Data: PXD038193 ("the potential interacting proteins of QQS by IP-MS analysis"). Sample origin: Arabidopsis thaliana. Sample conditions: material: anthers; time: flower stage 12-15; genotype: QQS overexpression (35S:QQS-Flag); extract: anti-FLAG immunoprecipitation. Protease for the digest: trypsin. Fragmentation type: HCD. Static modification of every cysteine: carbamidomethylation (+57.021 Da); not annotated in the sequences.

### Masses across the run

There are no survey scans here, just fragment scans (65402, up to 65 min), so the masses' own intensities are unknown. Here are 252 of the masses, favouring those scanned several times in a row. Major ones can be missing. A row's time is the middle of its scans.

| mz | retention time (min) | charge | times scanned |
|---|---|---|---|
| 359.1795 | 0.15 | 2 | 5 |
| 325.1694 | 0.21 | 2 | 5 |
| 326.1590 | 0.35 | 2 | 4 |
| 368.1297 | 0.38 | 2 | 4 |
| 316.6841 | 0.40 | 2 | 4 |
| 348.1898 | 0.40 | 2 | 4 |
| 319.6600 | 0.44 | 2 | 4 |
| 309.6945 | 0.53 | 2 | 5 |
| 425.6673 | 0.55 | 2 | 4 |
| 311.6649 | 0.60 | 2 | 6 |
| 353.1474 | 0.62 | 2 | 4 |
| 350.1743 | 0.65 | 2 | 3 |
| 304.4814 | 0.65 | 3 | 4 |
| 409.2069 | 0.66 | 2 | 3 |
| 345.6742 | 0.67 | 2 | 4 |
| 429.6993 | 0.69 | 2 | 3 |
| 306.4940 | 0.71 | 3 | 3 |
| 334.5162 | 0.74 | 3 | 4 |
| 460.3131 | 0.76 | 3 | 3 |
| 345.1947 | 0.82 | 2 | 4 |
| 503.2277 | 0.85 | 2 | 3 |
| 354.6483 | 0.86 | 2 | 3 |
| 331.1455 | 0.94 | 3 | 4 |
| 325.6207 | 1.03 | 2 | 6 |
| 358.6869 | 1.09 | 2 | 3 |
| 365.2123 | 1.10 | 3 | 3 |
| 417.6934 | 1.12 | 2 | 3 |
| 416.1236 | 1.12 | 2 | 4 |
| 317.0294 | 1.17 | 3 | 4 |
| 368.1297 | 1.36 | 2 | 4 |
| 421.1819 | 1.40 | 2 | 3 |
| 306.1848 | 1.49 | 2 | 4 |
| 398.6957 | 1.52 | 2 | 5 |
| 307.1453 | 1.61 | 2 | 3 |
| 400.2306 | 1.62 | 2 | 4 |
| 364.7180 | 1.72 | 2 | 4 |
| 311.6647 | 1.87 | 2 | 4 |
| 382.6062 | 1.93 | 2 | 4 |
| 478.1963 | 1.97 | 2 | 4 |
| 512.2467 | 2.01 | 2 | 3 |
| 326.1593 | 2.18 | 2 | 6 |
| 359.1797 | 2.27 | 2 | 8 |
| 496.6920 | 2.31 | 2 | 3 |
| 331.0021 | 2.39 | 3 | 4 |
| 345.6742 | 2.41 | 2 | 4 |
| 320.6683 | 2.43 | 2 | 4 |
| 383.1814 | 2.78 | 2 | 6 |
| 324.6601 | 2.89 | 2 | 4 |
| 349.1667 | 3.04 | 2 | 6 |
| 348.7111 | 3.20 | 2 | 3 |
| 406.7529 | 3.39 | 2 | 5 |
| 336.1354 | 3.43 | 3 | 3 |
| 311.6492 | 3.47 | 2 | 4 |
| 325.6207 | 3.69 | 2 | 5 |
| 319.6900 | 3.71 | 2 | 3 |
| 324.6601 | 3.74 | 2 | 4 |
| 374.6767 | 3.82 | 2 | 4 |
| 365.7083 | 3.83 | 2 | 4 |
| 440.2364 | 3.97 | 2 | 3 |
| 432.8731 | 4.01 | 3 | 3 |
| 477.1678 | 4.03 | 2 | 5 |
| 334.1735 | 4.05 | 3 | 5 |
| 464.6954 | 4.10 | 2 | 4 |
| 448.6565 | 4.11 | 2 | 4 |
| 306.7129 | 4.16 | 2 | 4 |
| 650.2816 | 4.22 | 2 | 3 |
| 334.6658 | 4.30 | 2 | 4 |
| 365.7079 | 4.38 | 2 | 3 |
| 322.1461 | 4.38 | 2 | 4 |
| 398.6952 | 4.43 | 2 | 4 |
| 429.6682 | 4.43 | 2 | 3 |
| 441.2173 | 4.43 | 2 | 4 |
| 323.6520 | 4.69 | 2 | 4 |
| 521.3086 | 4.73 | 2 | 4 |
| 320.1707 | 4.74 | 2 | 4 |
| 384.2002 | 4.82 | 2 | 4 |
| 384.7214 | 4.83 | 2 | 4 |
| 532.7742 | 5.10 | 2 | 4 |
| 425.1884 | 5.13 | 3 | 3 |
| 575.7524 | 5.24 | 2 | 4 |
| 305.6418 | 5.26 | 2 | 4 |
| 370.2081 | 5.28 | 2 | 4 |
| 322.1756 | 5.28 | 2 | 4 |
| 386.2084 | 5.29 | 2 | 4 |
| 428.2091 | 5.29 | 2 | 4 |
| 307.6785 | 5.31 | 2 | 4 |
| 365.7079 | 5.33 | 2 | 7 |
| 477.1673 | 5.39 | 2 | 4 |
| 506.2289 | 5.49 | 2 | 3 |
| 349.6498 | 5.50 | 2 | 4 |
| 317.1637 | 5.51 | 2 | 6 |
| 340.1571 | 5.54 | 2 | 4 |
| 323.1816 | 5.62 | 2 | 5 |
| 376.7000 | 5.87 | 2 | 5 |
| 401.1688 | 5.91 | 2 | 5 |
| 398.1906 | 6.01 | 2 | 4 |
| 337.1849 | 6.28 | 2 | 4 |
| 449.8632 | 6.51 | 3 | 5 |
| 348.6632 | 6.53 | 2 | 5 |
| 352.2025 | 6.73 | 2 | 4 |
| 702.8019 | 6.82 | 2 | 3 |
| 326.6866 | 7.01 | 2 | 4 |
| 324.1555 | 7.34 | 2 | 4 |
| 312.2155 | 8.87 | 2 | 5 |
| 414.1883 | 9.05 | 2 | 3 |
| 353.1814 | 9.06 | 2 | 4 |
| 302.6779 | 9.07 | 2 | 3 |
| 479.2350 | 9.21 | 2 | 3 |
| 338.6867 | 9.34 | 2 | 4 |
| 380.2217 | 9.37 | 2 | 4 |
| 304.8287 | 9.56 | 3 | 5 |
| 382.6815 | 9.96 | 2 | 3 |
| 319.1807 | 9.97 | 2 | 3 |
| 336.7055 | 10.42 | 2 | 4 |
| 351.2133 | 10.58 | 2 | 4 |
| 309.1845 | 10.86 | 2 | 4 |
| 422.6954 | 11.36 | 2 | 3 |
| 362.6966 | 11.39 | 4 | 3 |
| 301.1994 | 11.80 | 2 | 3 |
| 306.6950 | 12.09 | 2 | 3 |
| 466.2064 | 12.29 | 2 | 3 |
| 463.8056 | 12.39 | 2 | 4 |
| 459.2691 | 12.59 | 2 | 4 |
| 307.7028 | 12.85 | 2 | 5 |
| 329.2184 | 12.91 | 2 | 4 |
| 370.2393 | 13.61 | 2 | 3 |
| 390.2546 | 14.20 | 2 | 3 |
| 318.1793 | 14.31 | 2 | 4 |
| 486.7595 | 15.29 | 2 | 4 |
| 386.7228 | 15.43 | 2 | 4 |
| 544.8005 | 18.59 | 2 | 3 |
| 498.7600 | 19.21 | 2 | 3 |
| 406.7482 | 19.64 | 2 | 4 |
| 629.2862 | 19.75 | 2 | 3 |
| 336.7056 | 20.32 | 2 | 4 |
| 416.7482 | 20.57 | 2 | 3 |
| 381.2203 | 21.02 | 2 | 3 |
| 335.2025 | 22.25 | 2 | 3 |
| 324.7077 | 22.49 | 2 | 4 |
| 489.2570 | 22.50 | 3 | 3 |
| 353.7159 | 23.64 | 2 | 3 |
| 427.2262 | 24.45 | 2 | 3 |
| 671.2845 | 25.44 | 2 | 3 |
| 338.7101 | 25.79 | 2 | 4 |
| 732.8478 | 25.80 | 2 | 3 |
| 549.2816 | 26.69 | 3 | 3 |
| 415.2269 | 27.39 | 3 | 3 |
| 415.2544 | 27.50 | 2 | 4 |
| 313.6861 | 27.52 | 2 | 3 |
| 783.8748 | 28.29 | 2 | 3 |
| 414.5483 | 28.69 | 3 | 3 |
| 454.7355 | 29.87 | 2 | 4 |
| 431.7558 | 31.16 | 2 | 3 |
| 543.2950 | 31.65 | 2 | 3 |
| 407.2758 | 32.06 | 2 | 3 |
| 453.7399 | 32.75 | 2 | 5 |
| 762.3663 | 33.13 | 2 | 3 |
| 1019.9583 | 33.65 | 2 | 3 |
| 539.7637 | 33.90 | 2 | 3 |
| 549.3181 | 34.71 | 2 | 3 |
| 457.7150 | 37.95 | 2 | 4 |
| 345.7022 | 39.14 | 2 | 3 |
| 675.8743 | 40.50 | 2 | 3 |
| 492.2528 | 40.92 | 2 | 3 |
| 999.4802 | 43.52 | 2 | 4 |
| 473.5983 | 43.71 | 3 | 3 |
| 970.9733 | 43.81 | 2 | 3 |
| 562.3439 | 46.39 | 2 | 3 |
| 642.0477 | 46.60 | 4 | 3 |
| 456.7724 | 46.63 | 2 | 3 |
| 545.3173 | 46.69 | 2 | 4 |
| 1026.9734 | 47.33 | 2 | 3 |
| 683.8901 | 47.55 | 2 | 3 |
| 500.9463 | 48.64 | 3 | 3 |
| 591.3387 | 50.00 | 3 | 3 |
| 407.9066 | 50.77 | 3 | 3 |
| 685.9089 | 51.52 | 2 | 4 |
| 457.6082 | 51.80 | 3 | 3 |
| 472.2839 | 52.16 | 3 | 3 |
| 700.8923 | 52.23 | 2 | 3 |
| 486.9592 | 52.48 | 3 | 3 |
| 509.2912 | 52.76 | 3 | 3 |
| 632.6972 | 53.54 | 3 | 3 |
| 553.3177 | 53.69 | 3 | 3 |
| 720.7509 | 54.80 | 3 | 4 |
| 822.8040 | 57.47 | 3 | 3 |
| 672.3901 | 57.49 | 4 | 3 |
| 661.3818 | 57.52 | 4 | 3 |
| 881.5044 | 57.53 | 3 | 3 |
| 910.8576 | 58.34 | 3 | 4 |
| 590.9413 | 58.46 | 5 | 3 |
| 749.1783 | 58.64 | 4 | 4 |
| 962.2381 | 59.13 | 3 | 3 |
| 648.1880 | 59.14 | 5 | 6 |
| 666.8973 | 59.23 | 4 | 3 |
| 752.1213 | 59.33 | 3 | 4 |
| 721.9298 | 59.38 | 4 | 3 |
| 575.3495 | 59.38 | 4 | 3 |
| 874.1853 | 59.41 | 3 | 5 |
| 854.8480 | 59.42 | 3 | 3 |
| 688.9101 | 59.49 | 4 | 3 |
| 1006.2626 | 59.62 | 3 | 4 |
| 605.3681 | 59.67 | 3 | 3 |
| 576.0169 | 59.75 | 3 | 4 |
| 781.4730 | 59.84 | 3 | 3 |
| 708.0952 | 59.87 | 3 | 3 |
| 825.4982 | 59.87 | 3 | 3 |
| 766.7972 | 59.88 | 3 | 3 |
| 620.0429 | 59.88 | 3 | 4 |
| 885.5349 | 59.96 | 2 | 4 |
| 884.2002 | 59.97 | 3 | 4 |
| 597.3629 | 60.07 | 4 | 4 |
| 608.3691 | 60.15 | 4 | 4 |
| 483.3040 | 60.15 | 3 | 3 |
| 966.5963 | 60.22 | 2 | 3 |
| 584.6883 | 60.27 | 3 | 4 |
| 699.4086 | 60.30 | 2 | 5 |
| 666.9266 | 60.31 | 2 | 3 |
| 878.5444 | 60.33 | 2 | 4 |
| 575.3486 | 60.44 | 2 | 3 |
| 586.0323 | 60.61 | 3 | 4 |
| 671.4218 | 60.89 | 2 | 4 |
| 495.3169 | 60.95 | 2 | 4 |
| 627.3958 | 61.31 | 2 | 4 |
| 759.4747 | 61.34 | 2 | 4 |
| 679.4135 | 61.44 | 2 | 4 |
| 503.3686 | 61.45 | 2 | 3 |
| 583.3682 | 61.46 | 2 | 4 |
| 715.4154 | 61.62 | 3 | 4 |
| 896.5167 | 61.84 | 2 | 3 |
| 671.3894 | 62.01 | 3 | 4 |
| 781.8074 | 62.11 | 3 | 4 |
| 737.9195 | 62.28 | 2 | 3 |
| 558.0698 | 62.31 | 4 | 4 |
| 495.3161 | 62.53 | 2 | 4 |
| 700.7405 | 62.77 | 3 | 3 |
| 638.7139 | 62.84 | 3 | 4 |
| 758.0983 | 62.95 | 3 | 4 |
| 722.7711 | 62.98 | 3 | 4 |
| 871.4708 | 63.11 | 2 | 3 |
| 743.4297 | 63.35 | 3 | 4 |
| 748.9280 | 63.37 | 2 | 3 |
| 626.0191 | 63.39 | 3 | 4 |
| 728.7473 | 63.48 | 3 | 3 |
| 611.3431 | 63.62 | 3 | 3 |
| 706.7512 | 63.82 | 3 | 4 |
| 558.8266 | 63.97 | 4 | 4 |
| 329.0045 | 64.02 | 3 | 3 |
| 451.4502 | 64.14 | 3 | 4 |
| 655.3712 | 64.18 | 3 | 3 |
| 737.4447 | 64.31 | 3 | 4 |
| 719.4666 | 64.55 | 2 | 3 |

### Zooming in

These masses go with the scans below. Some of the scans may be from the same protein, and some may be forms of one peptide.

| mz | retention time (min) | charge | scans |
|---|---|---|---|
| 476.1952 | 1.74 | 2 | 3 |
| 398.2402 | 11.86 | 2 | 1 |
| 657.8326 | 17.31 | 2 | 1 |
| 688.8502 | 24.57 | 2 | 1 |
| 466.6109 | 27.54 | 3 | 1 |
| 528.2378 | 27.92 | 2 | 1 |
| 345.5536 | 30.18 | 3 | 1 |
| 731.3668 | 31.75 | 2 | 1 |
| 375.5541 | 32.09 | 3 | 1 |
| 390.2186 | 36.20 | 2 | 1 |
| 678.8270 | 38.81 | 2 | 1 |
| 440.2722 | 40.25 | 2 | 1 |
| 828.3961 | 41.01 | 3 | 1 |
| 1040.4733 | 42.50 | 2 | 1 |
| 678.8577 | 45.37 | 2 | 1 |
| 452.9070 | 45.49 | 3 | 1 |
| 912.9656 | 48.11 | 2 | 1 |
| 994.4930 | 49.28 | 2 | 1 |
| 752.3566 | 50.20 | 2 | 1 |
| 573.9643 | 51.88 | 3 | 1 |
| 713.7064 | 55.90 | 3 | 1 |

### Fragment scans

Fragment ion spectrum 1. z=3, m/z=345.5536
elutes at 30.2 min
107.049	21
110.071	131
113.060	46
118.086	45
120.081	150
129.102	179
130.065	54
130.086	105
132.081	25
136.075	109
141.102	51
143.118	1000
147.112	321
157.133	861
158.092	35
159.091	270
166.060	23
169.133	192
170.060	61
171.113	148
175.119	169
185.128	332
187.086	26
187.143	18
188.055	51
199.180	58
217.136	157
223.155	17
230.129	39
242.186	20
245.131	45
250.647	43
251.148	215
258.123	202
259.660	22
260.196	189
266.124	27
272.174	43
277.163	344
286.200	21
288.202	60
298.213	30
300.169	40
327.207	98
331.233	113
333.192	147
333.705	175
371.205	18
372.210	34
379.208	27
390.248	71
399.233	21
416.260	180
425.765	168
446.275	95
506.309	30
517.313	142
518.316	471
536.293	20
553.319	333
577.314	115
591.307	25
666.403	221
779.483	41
Ion assignments: y1 (175.119) | y2 (288.202) | y3 (416.260) | y4 (553.319) | y4^2 (277.163) | y5 (666.403) | y5^2 (333.705) | y6 (779.483) | y6^2 (390.248) | y7^2 (425.765) | b2 (185.128) | y1-NH3 (158.092) | y3-NH3 (399.233) | y4-NH3 (536.293) | a2 (157.133) | internal LAL (298.213) | internal LHQ (379.208) | imm H (110.071)
Leading candidate: ALALLHQIR (prob. 99%)
Source protein: Coatomer subunit gamma (At4g34450, Q0WW26)

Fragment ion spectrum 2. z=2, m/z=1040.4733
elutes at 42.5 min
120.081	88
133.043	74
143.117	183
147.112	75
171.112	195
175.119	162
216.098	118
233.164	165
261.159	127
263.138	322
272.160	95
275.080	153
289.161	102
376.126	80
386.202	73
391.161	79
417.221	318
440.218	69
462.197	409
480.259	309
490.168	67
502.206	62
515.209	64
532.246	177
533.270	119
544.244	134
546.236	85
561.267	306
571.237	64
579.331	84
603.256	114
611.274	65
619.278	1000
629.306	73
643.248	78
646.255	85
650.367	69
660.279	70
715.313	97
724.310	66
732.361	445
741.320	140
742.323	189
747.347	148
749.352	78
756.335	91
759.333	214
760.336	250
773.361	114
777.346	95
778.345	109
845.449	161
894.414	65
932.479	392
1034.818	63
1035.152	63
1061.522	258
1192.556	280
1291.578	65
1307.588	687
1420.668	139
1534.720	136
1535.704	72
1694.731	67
Ion assignments: y1 (175.119) | y2 (289.161) | y3 (417.221) | y4 (532.246) | y5 (619.278) | y6 (732.361) | y7 (845.449) | y8 (932.479) | y9 (1061.522) | y10 (1192.556) | y11 (1307.588) | y12 (1420.668) | y13 (1534.720) | y14 (1694.731) | b2 (171.112) | b3 (272.160) | b4 (386.202) | b5 (546.236) | b6 (660.279) | b7 (773.361) | b6-NH3 (643.248) | b7-NH3 (756.335) | a2 (143.117) | internal TN (216.098) | internal NC (275.080) | internal TNC (376.126) | internal TNCN (490.168) | internal NCNI (502.206) | imm C(cam) (133.043)
Leading candidate: AVTNCNIDMESLISDQNR (prob. 99%)
Source protein: Coatomer subunit gamma (At4g34450, Q0WW26)

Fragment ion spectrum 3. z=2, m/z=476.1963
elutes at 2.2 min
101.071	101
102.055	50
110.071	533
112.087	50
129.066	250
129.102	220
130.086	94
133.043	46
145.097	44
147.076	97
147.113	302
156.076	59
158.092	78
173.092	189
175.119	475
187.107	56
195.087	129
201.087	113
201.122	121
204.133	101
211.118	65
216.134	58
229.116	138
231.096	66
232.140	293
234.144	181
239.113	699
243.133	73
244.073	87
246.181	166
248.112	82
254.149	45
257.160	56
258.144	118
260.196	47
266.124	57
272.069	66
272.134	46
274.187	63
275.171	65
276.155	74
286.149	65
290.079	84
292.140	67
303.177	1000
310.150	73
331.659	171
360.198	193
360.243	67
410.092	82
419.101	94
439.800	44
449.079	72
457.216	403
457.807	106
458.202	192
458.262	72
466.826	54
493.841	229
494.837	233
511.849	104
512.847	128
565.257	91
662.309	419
Ion assignments: y1 (175.119) | y5 (565.257) | y6 (662.309) | y6^2 (331.659) | b2 (290.079) | y1-NH3 (158.092) | b2-H2O (272.069) | a1 (102.055) | imm R-NH3 (112.087) | imm C(cam) (133.043)
Leading candidate: ECPSESSR (prob. 90%)
Source protein: Glycine-rich RNA-binding protein RZ1A (RZ1A, Q9LIN3)

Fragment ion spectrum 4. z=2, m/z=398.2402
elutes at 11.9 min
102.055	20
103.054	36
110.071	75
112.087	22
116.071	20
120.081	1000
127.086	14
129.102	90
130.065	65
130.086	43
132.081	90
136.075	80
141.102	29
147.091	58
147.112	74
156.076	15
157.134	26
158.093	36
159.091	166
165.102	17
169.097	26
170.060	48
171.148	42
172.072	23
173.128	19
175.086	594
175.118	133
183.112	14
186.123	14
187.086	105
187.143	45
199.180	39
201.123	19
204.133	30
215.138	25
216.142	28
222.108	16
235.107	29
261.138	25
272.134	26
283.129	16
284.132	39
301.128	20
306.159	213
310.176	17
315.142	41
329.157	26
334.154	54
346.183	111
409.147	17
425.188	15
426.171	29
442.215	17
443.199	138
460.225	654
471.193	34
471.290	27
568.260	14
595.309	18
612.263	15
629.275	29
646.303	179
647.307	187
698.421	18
Ion assignments: y1 (147.112) | y2 (204.133) | y5 (471.290) | y8 (698.421) | b2 (169.097) | y1-H2O (129.102) | y1-NH3 (130.086) | y2-H2O (186.123) | a2 (141.102)
Leading candidate: PAGVPAVGK (prob. 65%)
Source protein: Coatomer subunit gamma (At4g34450, Q0WW26), if the peptide is right

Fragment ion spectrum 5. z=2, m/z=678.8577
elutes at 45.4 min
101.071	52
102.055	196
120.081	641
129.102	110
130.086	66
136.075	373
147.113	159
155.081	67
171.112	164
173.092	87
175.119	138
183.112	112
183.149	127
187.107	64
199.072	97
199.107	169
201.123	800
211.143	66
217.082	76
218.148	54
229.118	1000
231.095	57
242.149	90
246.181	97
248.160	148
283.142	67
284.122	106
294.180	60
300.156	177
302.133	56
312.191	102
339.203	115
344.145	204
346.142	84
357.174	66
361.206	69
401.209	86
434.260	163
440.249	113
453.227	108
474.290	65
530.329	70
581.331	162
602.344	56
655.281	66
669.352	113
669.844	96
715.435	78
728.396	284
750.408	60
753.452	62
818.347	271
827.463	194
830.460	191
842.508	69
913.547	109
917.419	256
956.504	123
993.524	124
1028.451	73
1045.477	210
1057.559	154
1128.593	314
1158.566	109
Ion assignments: y1 (147.113) | y2 (248.160) | y4 (434.260) | y5 (581.331) | y6 (728.396) | y7 (827.463) | y8 (956.504) | y9 (1057.559) | y10 (1128.593) | b2 (229.118) | b3 (300.156) | b4 (401.209) | y1-H2O (129.102) | y1-NH3 (130.086) | a2 (201.123) | prec-H2O^2 (669.844) | internal AT-H2O (155.081) | internal AT (173.092) | internal SV (187.107) | internal TE (231.095) | internal EAT-H2O (284.122) | internal EAT (302.133) | imm E (102.055) | imm F (120.081)
Leading candidate: VEATEVFFSVTK (prob. 99%)
Source protein: Coatomer subunit gamma (At4g34450, Q0WW26)

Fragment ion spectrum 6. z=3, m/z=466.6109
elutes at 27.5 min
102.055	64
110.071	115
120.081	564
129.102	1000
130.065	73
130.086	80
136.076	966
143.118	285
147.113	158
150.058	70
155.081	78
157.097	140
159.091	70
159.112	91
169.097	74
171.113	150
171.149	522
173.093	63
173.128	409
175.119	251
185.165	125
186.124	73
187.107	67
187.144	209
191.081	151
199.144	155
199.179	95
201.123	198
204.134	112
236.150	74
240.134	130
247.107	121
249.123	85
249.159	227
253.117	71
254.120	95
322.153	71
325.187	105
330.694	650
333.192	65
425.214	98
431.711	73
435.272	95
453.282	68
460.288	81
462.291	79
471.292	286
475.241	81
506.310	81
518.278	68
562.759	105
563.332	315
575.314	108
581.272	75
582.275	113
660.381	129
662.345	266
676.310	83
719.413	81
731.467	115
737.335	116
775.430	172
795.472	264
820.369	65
Ion assignments: y1 (147.113) | y2 (204.134) | y5 (471.292) | y5^2 (236.150) | y9 (795.472) | y10^2 (462.291) | b2 (199.144) | y1-H2O (129.102) | y1-NH3 (130.086) | y2-H2O (186.124) | y2-NH3 (187.107) | a2 (171.149) | internal PAGV (325.187) | imm E (102.055) | imm F (120.081)
Leading candidate: VVFEKPAGVPAVGK (prob. 90%)
Source protein: Coatomer subunit gamma (At4g34450, Q0WW26)

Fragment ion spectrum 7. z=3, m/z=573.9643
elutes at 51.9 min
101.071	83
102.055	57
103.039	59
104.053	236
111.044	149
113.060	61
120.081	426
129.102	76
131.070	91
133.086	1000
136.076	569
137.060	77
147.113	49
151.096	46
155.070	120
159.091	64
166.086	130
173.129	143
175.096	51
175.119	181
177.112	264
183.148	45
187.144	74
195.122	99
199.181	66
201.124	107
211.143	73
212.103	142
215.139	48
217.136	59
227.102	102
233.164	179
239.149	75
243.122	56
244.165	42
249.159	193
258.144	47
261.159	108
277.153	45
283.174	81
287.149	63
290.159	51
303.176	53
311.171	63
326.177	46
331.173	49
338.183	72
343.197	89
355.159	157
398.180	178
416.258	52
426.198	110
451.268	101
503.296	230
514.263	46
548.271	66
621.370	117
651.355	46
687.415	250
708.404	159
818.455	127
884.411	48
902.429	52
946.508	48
Ion assignments: y1 (175.119) | y2 (303.176) | y3 (416.258) | y4 (503.296) | y6 (687.415) | y7 (818.455) | y8 (946.508) | b2 (261.159) | b5 (548.271) | b8 (902.429) | b8-H2O (884.411) | a2 (233.164) | internal PEQ (355.159) | imm Q (101.071) | imm E (102.055) | imm M (104.053) | imm F (120.081)
Leading candidate: LFEGTPEQMLASLQR (prob. 99%)
Source protein: Probable hydroxyacylglutathione hydrolase 2, chloroplastic (GLX2-4, Q8LDW8)

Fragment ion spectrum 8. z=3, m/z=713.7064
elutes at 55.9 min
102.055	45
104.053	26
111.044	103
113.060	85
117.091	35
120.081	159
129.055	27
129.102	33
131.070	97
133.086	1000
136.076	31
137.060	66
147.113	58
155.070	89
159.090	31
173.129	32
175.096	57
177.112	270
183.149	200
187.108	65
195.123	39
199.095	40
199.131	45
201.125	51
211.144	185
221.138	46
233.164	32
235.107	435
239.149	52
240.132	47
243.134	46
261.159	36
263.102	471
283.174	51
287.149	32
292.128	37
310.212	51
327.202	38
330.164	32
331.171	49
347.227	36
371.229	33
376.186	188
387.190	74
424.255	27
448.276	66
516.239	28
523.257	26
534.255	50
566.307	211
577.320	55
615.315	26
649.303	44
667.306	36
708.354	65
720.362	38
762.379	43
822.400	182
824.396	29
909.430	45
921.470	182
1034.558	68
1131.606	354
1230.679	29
Ion assignments: y1 (147.113) | y3 (347.227) | y4 (448.276) | y5 (577.320) | y6 (708.354) | y7 (822.400) | y8 (921.470) | y9 (1034.558) | y10 (1131.606) | y10^2 (566.307) | y11 (1230.679) | b2 (263.102) | b3 (376.186) | b4 (523.257) | b6 (667.306) | b8 (909.430) | y1-H2O (129.102) | b6-H2O (649.303) | b7-H2O (762.379) | a2 (235.107) | internal SL-CO (173.129) | internal PL-CO (183.149) | internal SL (201.125) | internal PL (211.144) | internal FL-CO (233.164) | internal LE (243.134) | internal FL (261.159) | internal FGS (292.128) | internal VPL (310.212) | internal LVN (327.202) | internal SLE (330.164) | internal PLVN (424.255) | imm E (102.055) | imm M (104.053) | imm F (120.081)
Leading candidate: DFLFGSLEVPLVNMETSLK (prob. 99%)
Source protein: Coatomer subunit gamma (At4g34450, Q0WW26)

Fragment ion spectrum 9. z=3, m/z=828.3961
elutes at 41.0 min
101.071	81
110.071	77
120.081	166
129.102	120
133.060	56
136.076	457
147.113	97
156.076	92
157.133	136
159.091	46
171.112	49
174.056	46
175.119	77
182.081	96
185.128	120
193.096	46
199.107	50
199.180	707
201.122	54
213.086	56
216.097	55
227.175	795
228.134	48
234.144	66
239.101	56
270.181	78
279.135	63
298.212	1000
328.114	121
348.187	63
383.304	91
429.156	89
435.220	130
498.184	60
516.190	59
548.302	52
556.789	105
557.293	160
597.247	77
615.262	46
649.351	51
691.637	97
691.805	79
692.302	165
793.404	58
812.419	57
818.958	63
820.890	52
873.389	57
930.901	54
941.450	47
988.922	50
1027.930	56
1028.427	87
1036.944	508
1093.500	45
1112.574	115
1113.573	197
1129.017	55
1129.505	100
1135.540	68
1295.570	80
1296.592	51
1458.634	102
Ion assignments: y1 (147.113) | y2 (234.144) | y3 (348.187) | y4 (435.220) | y5 (548.302) | y6 (649.351) | y7 (812.419) | y8 (941.450) | y10 (1135.540) | y11 (1295.570) | y12 (1458.634) | y15^2 (873.389) | y16^2 (930.901) | y18^2 (1036.944) | y19^2 (1093.500) | y20^2 (1129.017) | b2 (227.175) | b3 (298.212) | y1-H2O (129.102) | y18-H2O^2 (1027.930) | y18-NH3^2 (1028.427) | a2 (199.180) | internal IA-CO (157.133) | internal IA (185.128) | internal LS (201.122) | internal PD (213.086) | internal PDD (328.114) | internal PDDTS (516.190) | internal PDDTSV (615.262) | imm H (110.071) | imm Y (136.076)
Leading candidate: IIALPDDTSVYCGHEYTLSNSK (prob. 99%)
Source protein: Probable hydroxyacylglutathione hydrolase 2, chloroplastic (GLX2-4, Q8LDW8)

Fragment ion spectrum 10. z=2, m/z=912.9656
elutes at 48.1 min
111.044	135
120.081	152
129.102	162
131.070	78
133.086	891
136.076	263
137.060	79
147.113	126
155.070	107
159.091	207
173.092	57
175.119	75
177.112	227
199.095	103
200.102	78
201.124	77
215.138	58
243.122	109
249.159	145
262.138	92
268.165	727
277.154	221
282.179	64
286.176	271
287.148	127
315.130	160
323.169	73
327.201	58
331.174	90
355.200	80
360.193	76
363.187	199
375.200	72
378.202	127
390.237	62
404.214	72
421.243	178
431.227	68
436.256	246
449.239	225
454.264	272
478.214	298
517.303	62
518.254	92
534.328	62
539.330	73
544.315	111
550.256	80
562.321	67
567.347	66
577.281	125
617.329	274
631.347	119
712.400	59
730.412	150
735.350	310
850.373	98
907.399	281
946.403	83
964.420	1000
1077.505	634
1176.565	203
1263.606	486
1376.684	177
Ion assignments: y1 (147.113) | y2 (262.138) | y3 (363.187) | y4 (478.214) | y5 (577.281) | y7 (735.350) | y8 (850.373) | y9 (907.399) | y10 (964.420) | y11 (1077.505) | y12 (1176.565) | y13 (1263.606) | y14 (1376.684) | b2 (173.092) | b3 (286.176) | b4 (449.239) | b5 (562.321) | y1-H2O (129.102) | y10-H2O (946.403) | b3-H2O (268.165) | b4-H2O (431.227) | b5-H2O (544.315) | b6-H2O (631.347) | b7-H2O (730.412) | a4 (421.243) | a5 (534.328) | internal LS (201.124) | internal TL (215.138) | internal LY-CO (249.159) | internal LY (277.154) | internal VLGG (327.201) | internal TLY-H2O (360.193) | internal TLY (378.202) | internal LYL (390.237) | imm Y (136.076)
Leading candidate: ATLYLSVLGGDGTVDTDK (prob. 99%)
Source protein: Coatomer subunit gamma (At4g34450, Q0WW26)

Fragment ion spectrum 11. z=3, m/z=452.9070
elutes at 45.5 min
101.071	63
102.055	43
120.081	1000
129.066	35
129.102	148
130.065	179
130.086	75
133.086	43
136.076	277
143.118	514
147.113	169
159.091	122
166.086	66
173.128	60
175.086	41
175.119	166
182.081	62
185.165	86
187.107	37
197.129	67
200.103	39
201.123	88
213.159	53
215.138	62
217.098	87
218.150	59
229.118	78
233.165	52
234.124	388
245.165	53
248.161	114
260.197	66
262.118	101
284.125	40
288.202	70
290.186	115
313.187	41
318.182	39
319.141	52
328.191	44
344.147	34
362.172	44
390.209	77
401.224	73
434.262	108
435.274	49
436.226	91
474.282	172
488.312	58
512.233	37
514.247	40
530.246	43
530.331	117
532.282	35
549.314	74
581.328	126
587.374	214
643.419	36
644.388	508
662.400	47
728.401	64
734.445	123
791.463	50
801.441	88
The same neutral mass as scan 5, at another charge and at about the same time. Recurring here: that scan's b2, y1, y2, y4, y5 and y6.
Ion assignments: y1 (147.113) | y2 (248.161) | y4 (434.262) | y5 (581.328) | y6 (728.401) | b2 (229.118) | b5 (530.246) | y1-H2O (129.102) | y1-NH3 (130.086) | b5-H2O (512.233) | a2 (201.123) | imm E (102.055) | imm F (120.081)
Leading candidate: VEATEVFFSVTK (prob. 99%)
Source protein: Coatomer subunit gamma (At4g34450, Q0WW26)

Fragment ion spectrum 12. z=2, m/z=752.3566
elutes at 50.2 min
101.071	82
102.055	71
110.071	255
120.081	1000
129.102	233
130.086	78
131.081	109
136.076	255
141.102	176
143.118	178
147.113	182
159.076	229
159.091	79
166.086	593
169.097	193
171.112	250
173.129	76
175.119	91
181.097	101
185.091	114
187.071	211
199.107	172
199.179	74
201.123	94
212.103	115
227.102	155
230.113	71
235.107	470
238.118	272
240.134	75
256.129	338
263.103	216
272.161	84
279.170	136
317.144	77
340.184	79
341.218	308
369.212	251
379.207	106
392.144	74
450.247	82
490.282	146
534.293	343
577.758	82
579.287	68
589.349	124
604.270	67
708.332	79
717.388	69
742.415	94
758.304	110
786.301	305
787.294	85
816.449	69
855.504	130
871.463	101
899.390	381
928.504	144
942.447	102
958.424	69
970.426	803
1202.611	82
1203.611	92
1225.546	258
Ion assignments: y1 (166.086) | y2 (279.170) | y5 (534.293) | b2 (263.103) | b3 (392.144) | b7 (786.301) | b8 (899.390) | b9 (970.426) | b12 (1225.546) | b12-H2O^2 (604.270) | a2 (235.107) | a7 (758.304) | internal TG-CO (131.081) | internal AP-CO (141.102) | internal GL-CO (143.118) | internal TG (159.076) | internal AP (169.097) | internal GL (171.112) | internal PT-H2O (181.097) | internal PT (199.107) | internal PTG-H2O (238.118) | internal PTG (256.129) | internal TGL (272.161) | internal PTGL (369.212) | internal AGHL (379.207) | imm E (102.055) | imm H (110.071) | imm F (120.081)
Leading candidate: DFEEAGHLAPTGLF (prob. 99%)
Source protein: Profilin-2 (PRF2, Q42418)

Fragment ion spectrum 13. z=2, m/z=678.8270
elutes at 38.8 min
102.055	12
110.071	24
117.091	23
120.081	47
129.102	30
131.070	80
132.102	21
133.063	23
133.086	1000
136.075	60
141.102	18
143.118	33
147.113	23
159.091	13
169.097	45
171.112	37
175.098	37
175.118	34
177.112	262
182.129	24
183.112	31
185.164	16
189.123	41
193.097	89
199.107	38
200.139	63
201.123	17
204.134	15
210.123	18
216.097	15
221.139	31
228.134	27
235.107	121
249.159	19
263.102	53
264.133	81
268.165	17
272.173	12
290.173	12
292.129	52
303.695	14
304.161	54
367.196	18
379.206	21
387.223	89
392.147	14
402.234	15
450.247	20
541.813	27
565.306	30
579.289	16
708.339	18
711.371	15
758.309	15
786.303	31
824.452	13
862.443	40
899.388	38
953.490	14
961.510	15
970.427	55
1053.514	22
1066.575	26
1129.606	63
Relative to scan 12, the neutral mass is about 147.06 Da lighter. Shared peaks include that scan's b2, b3, b7, b8 and b9. Shifted by that mass: that scan's y5 to 387.223 (y4 here).
Ion assignments: y1 (132.102) | y2 (189.123) | y3 (290.173) | y4 (387.223) | b2 (263.102) | b3 (392.147) | b7 (786.303) | b8 (899.388) | b9 (970.427) | y2-H2O (171.112) | a2 (235.107) | a7 (758.309) | imm E (102.055) | imm H (110.071) | imm F (120.081)
Leading candidate: DFEEAGHLAPTGL (prob. 95%)
Source protein: Profilin-2 (PRF2, Q42418)

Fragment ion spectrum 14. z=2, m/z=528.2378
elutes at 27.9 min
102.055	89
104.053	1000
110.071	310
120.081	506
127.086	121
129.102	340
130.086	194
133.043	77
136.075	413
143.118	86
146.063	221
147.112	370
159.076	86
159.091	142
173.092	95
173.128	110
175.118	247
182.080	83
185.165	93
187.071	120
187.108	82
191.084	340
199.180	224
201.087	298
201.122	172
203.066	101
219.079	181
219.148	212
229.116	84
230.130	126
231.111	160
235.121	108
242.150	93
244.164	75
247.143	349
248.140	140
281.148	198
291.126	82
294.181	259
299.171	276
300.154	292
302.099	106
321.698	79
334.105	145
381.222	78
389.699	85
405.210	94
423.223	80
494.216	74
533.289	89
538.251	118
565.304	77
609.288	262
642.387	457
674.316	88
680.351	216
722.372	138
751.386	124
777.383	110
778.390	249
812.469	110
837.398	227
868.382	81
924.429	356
Ion assignments: y1 (147.112) | y2 (294.181) | y3 (423.223) | y4 (538.251) | y5 (609.288) | y6 (722.372) | y7 (837.398) | y8 (924.429) | b2 (219.079) | b3 (334.105) | y1-H2O (129.102) | y1-NH3 (130.086) | y3-H2O (405.210) | a2 (191.084) | internal DIA (300.154) | imm E (102.055) | imm M (104.053) | imm F (120.081)
Leading candidate: MSDIADEFK (prob. 99%)
Source protein: Coatomer subunit gamma (At4g34450, Q0WW26)

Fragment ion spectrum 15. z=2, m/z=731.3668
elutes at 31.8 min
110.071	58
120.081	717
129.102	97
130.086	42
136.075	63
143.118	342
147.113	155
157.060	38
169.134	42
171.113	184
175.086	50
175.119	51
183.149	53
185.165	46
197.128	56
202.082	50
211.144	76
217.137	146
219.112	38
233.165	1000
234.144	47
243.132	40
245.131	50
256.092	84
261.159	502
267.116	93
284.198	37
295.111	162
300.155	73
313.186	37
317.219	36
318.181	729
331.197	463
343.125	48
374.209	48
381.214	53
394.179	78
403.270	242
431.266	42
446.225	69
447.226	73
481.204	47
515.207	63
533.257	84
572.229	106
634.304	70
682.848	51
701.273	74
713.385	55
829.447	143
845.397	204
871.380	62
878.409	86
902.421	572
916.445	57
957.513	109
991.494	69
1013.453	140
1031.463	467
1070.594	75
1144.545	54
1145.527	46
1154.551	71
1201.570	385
Ion assignments: y1 (147.113) | y2 (234.144) | y3 (331.197) | y4 (446.225) | y5 (533.257) | y6 (634.304) | y8 (845.397) | y9 (902.421) | y10 (1031.463) | y11 (1144.545) | y12 (1201.570) | b2 (261.159) | b3 (318.181) | b4 (431.266) | y1-H2O (129.102) | y1-NH3 (130.086) | y3-H2O (313.186) | y10-H2O (1013.453) | a2 (233.165) | a4 (403.270) | internal LG-CO (143.118) | internal LG (171.113) | internal IE (243.132) | internal LGI (284.198) | internal GIE (300.155) | internal PNTSD (515.207) | imm F (120.081)
Leading candidate: FLGIEGPNTSDPSK (prob. 99%)
Source protein: Coatomer subunit gamma (At4g34450, Q0WW26)

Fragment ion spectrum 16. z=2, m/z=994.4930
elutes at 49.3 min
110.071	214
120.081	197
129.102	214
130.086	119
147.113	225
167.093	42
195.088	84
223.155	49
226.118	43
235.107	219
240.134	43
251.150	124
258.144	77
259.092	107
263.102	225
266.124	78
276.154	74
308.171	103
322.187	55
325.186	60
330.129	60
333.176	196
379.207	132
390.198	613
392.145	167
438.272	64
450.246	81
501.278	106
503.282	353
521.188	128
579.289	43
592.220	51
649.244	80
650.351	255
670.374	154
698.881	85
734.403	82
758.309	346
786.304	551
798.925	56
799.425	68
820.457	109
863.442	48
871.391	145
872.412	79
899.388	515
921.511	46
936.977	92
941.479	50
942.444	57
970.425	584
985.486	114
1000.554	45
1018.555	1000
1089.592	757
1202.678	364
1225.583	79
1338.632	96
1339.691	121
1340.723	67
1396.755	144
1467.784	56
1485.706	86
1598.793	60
Compared with scan 12, the neutral mass is about 484.27 Da heavier. Shared peaks include scan 12's b2, b3, b7, b8 and b9. Shifted by that mass: that scan's y1 to 650.351 (y6 here), y5 to 1018.555 (y10 here).
Ion assignments: y1 (147.113) | y2 (276.154) | y3 (333.176) | y4 (390.198) | y5 (503.282) | y6 (650.351) | y8 (820.457) | y9 (921.511) | y10 (1018.555) | y11 (1089.592) | y12 (1202.678) | y13^2 (670.374) | y14 (1396.755) | y14^2 (698.881) | y15 (1467.784) | y15^2 (734.403) | y16^2 (798.925) | y17^2 (863.442) | y18^2 (936.977) | b2 (263.102) | b3 (392.145) | b4 (521.188) | b5 (592.220) | b6 (649.244) | b7 (786.304) | b8 (899.388) | b9 (970.425) | b13 (1338.632) | b14 (1485.706) | b15 (1598.793) | y1-H2O (129.102) | y1-NH3 (130.086) | y2-H2O (258.144) | y10-H2O (1000.554) | a2 (235.107) | a7 (758.309) | a8 (871.391) | prec-H2O^2 (985.486) | internal GH-CO (167.093) | internal GH (195.088) | internal HL-CO (223.155) | internal HL (251.150) | internal EE (259.092) | internal AGH (266.124) | internal GHL (308.171) | internal HLA (322.187) | internal EEA (330.129) | internal AGHL (379.207) | imm H (110.071) | imm F (120.081) | y16^2 M+1 (799.425)
Leading candidate: DFEEAGHLAPTGLFLGGEK (prob. 99%)
Source protein: Profilin-2 (PRF2, Q42418)

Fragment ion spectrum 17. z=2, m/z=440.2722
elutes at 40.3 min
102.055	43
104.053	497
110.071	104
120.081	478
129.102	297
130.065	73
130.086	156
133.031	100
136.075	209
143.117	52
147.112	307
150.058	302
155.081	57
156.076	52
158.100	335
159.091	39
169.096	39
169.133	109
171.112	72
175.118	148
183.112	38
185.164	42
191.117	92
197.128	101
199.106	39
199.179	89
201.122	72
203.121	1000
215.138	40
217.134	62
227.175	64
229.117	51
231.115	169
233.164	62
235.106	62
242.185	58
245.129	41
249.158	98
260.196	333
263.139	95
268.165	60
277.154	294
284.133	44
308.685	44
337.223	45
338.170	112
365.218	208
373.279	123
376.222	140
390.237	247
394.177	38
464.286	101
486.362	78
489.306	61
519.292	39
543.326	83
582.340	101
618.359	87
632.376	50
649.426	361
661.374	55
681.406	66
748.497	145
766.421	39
Ion assignments: y1 (147.112) | y2 (260.196) | y3 (373.279) | y4 (486.362) | y5 (649.426) | y6 (748.497) | b2 (231.115) | b3 (394.177) | y1-H2O (129.102) | y1-NH3 (130.086) | y2-H2O (242.185) | a2 (203.121) | internal VYL (376.222) | internal YLI (390.237) | internal VYLI (489.306) | imm M (104.053) | imm Y (136.075)
Leading candidate: MVYLIIK (prob. 99%)
Source protein: Coatomer subunit gamma (At4g34450, Q0WW26)

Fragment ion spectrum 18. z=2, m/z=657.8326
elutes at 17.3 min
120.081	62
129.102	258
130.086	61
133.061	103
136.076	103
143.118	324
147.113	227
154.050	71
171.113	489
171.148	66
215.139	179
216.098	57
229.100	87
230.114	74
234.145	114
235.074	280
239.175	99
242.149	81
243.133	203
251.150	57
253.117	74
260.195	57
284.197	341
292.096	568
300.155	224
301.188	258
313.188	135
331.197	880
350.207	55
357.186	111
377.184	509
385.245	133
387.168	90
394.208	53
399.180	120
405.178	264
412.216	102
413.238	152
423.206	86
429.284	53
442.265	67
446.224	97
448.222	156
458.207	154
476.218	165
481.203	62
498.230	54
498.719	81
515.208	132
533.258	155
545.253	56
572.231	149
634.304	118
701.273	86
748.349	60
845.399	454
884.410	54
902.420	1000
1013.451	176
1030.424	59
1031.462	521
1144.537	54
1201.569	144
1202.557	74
Compared with scan 15, the neutral mass is about 147.07 Da lighter. The peaks in common include scan 15's y4, y5, y6, y8, y9, y10, y11 and y12. Moved by the same mass: scan 15's b3 to 171.113 (b2 here), b4 to 284.197 (b3 here).
Ion assignments: y1 (147.113) | y2 (234.145) | y3 (331.197) | y4 (446.224) | y5 (533.258) | y6 (634.304) | y7 (748.349) | y8 (845.399) | y8^2 (423.206) | y9 (902.420) | y10 (1031.462) | y11 (1144.537) | y12 (1201.569) | b2 (171.113) | b3 (284.197) | b4 (413.238) | y1-H2O (129.102) | y1-NH3 (130.086) | y3-H2O (313.188) | y9-H2O (884.410) | y10-H2O (1013.451) | a2 (143.118) | a4 (385.245) | internal IE-CO (215.139) | internal NT (216.098) | internal IE (243.133) | internal GIE (300.155) | internal PNTSD (515.208)
Leading candidate: LGIEGPNTSDPSK (prob. 99%)
Source protein: Coatomer subunit gamma (At4g34450, Q0WW26)

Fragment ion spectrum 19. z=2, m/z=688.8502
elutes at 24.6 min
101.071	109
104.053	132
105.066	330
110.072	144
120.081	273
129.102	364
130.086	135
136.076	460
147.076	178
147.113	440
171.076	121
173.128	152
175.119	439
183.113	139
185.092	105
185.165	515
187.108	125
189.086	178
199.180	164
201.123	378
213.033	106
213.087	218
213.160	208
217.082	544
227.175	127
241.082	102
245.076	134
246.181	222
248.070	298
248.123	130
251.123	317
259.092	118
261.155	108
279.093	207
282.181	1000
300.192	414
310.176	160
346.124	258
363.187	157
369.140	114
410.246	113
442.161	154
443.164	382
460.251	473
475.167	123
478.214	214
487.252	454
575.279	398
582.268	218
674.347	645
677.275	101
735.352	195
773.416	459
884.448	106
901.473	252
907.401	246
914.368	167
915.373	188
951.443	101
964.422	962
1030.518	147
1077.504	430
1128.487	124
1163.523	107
Compared with scan 10, this peptide measures about 448.23 Da lighter. Recurring here: that scan's y1, y3, y4, y7, y9, y10 and y11.
Ion assignments: y1 (147.113) | y3 (363.187) | y4 (478.214) | y7 (735.352) | y9 (907.401) | y10 (964.422) | y11 (1077.504) | b2 (201.123) | b3 (300.192) | y1-H2O (129.102) | y1-NH3 (130.086) | b2-H2O (183.113) | b3-H2O (282.181) | a2 (173.128)
Leading candidate: LSVLGGDGTVDTDK (prob. 99%)
Source protein: Coatomer subunit gamma (At4g34450, Q0WW26)

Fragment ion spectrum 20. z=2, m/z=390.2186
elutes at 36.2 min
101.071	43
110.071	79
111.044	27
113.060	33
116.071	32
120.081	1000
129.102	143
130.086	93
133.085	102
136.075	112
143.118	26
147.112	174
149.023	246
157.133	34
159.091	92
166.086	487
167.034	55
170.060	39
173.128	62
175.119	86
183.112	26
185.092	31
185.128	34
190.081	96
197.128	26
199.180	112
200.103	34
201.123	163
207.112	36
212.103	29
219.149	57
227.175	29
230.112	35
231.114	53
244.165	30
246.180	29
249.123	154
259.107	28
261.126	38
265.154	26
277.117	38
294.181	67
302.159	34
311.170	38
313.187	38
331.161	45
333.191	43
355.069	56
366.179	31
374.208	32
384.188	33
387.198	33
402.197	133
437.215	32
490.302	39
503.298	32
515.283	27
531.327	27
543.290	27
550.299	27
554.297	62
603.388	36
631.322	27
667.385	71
Ion assignments: y1 (166.086) | y2 (265.154) | b3 (331.161) | b4 (402.197) | b5 (515.283) | b2-H2O (185.092) | b4-H2O (384.188) | internal QAL (313.187) | imm Q (101.071) | imm F (120.081)
Leading candidate: TTQALVF (prob. 85%)
Source protein: Profilin-2 (PRF2, Q42418)

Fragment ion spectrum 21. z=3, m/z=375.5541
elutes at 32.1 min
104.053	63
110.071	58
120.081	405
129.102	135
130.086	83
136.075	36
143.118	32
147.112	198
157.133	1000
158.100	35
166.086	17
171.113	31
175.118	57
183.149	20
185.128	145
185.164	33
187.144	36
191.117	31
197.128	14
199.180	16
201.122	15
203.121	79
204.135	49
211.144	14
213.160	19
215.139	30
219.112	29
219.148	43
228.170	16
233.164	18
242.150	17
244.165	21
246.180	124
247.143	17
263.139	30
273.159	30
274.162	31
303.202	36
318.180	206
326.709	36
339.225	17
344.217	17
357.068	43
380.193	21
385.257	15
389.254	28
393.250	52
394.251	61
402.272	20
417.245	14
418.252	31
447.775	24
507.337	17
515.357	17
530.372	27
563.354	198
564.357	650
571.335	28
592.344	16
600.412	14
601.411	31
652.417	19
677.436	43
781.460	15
Ion assignments: y1 (147.112) | y2 (204.135) | y3 (303.202) | y4 (402.272) | y5 (515.357) | y6 (652.417) | y6^2 (326.709) | y7 (781.460) | y8^2 (447.775) | y1-H2O (129.102) | y1-NH3 (130.086) | a2 (203.121) | imm M (104.053) | imm H (110.071)
Leading candidate: MVLEHLVVGK (prob. 90%)
Source protein: CHD3-type chromatin-remodeling factor PICKLE (PKL, Q9S775)

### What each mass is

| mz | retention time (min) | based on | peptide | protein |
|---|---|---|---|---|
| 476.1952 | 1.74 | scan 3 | ECPSESSR | RZ1A |
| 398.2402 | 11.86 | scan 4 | PAGVPAVGK (uncertain) | At4g34450, if the peptide is right |
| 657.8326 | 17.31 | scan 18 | LGIEGPNTSDPSK | At4g34450 |
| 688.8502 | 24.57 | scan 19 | LSVLGGDGTVDTDK | At4g34450 |
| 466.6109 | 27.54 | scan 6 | VVFEKPAGVPAVGK | At4g34450 |
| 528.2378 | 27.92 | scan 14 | MSDIADEFK | At4g34450 |
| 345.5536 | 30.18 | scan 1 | ALALLHQIR | At4g34450 |
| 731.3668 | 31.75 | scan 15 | FLGIEGPNTSDPSK | At4g34450 |
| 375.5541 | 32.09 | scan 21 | MVLEHLVVGK | PKL |
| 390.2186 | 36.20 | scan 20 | TTQALVF | PRF2 |
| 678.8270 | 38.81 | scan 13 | DFEEAGHLAPTGL | PRF2 |
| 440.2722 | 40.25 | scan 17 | MVYLIIK | At4g34450 |
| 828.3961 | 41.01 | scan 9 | IIALPDDTSVYCGHEYTLSNSK | GLX2-4 |
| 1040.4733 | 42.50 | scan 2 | AVTNCNIDMESLISDQNR | At4g34450 |
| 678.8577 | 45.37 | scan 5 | VEATEVFFSVTK | At4g34450 |
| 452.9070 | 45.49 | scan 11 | VEATEVFFSVTK | At4g34450 |
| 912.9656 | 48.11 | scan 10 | ATLYLSVLGGDGTVDTDK | At4g34450 |
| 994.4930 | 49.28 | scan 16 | DFEEAGHLAPTGLFLGGEK | PRF2 |
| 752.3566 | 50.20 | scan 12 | DFEEAGHLAPTGLF | PRF2 |
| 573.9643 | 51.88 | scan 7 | LFEGTPEQMLASLQR | GLX2-4 |
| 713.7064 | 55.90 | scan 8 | DFLFGSLEVPLVNMETSLK | At4g34450 |

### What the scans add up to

- Scans 1, 2, 5, 6, 8, 10, 11, 14, 15, 17, 18 and 19: 11 peptides of Coatomer subunit gamma (At4g34450, Q0WW26). These scans cover residues 66-77, 89-95, 198-206, 326-343, 373-381, 463-476, 533-550, 554-572 and 718-731 of its 886 residues. Scan 4 may belong here too.
- Scans 7 and 9: 2 peptides of Probable hydroxyacylglutathione hydrolase 2, chloroplastic (GLX2-4, Q8LDW8). These scans cover residues 216-252 of its 331 residues.
- Scans 12, 13, 16 and 20: 4 peptides of Profilin-2 (PRF2, Q42418). These scans cover residues 53-71 and 97-103 of its 131 residues.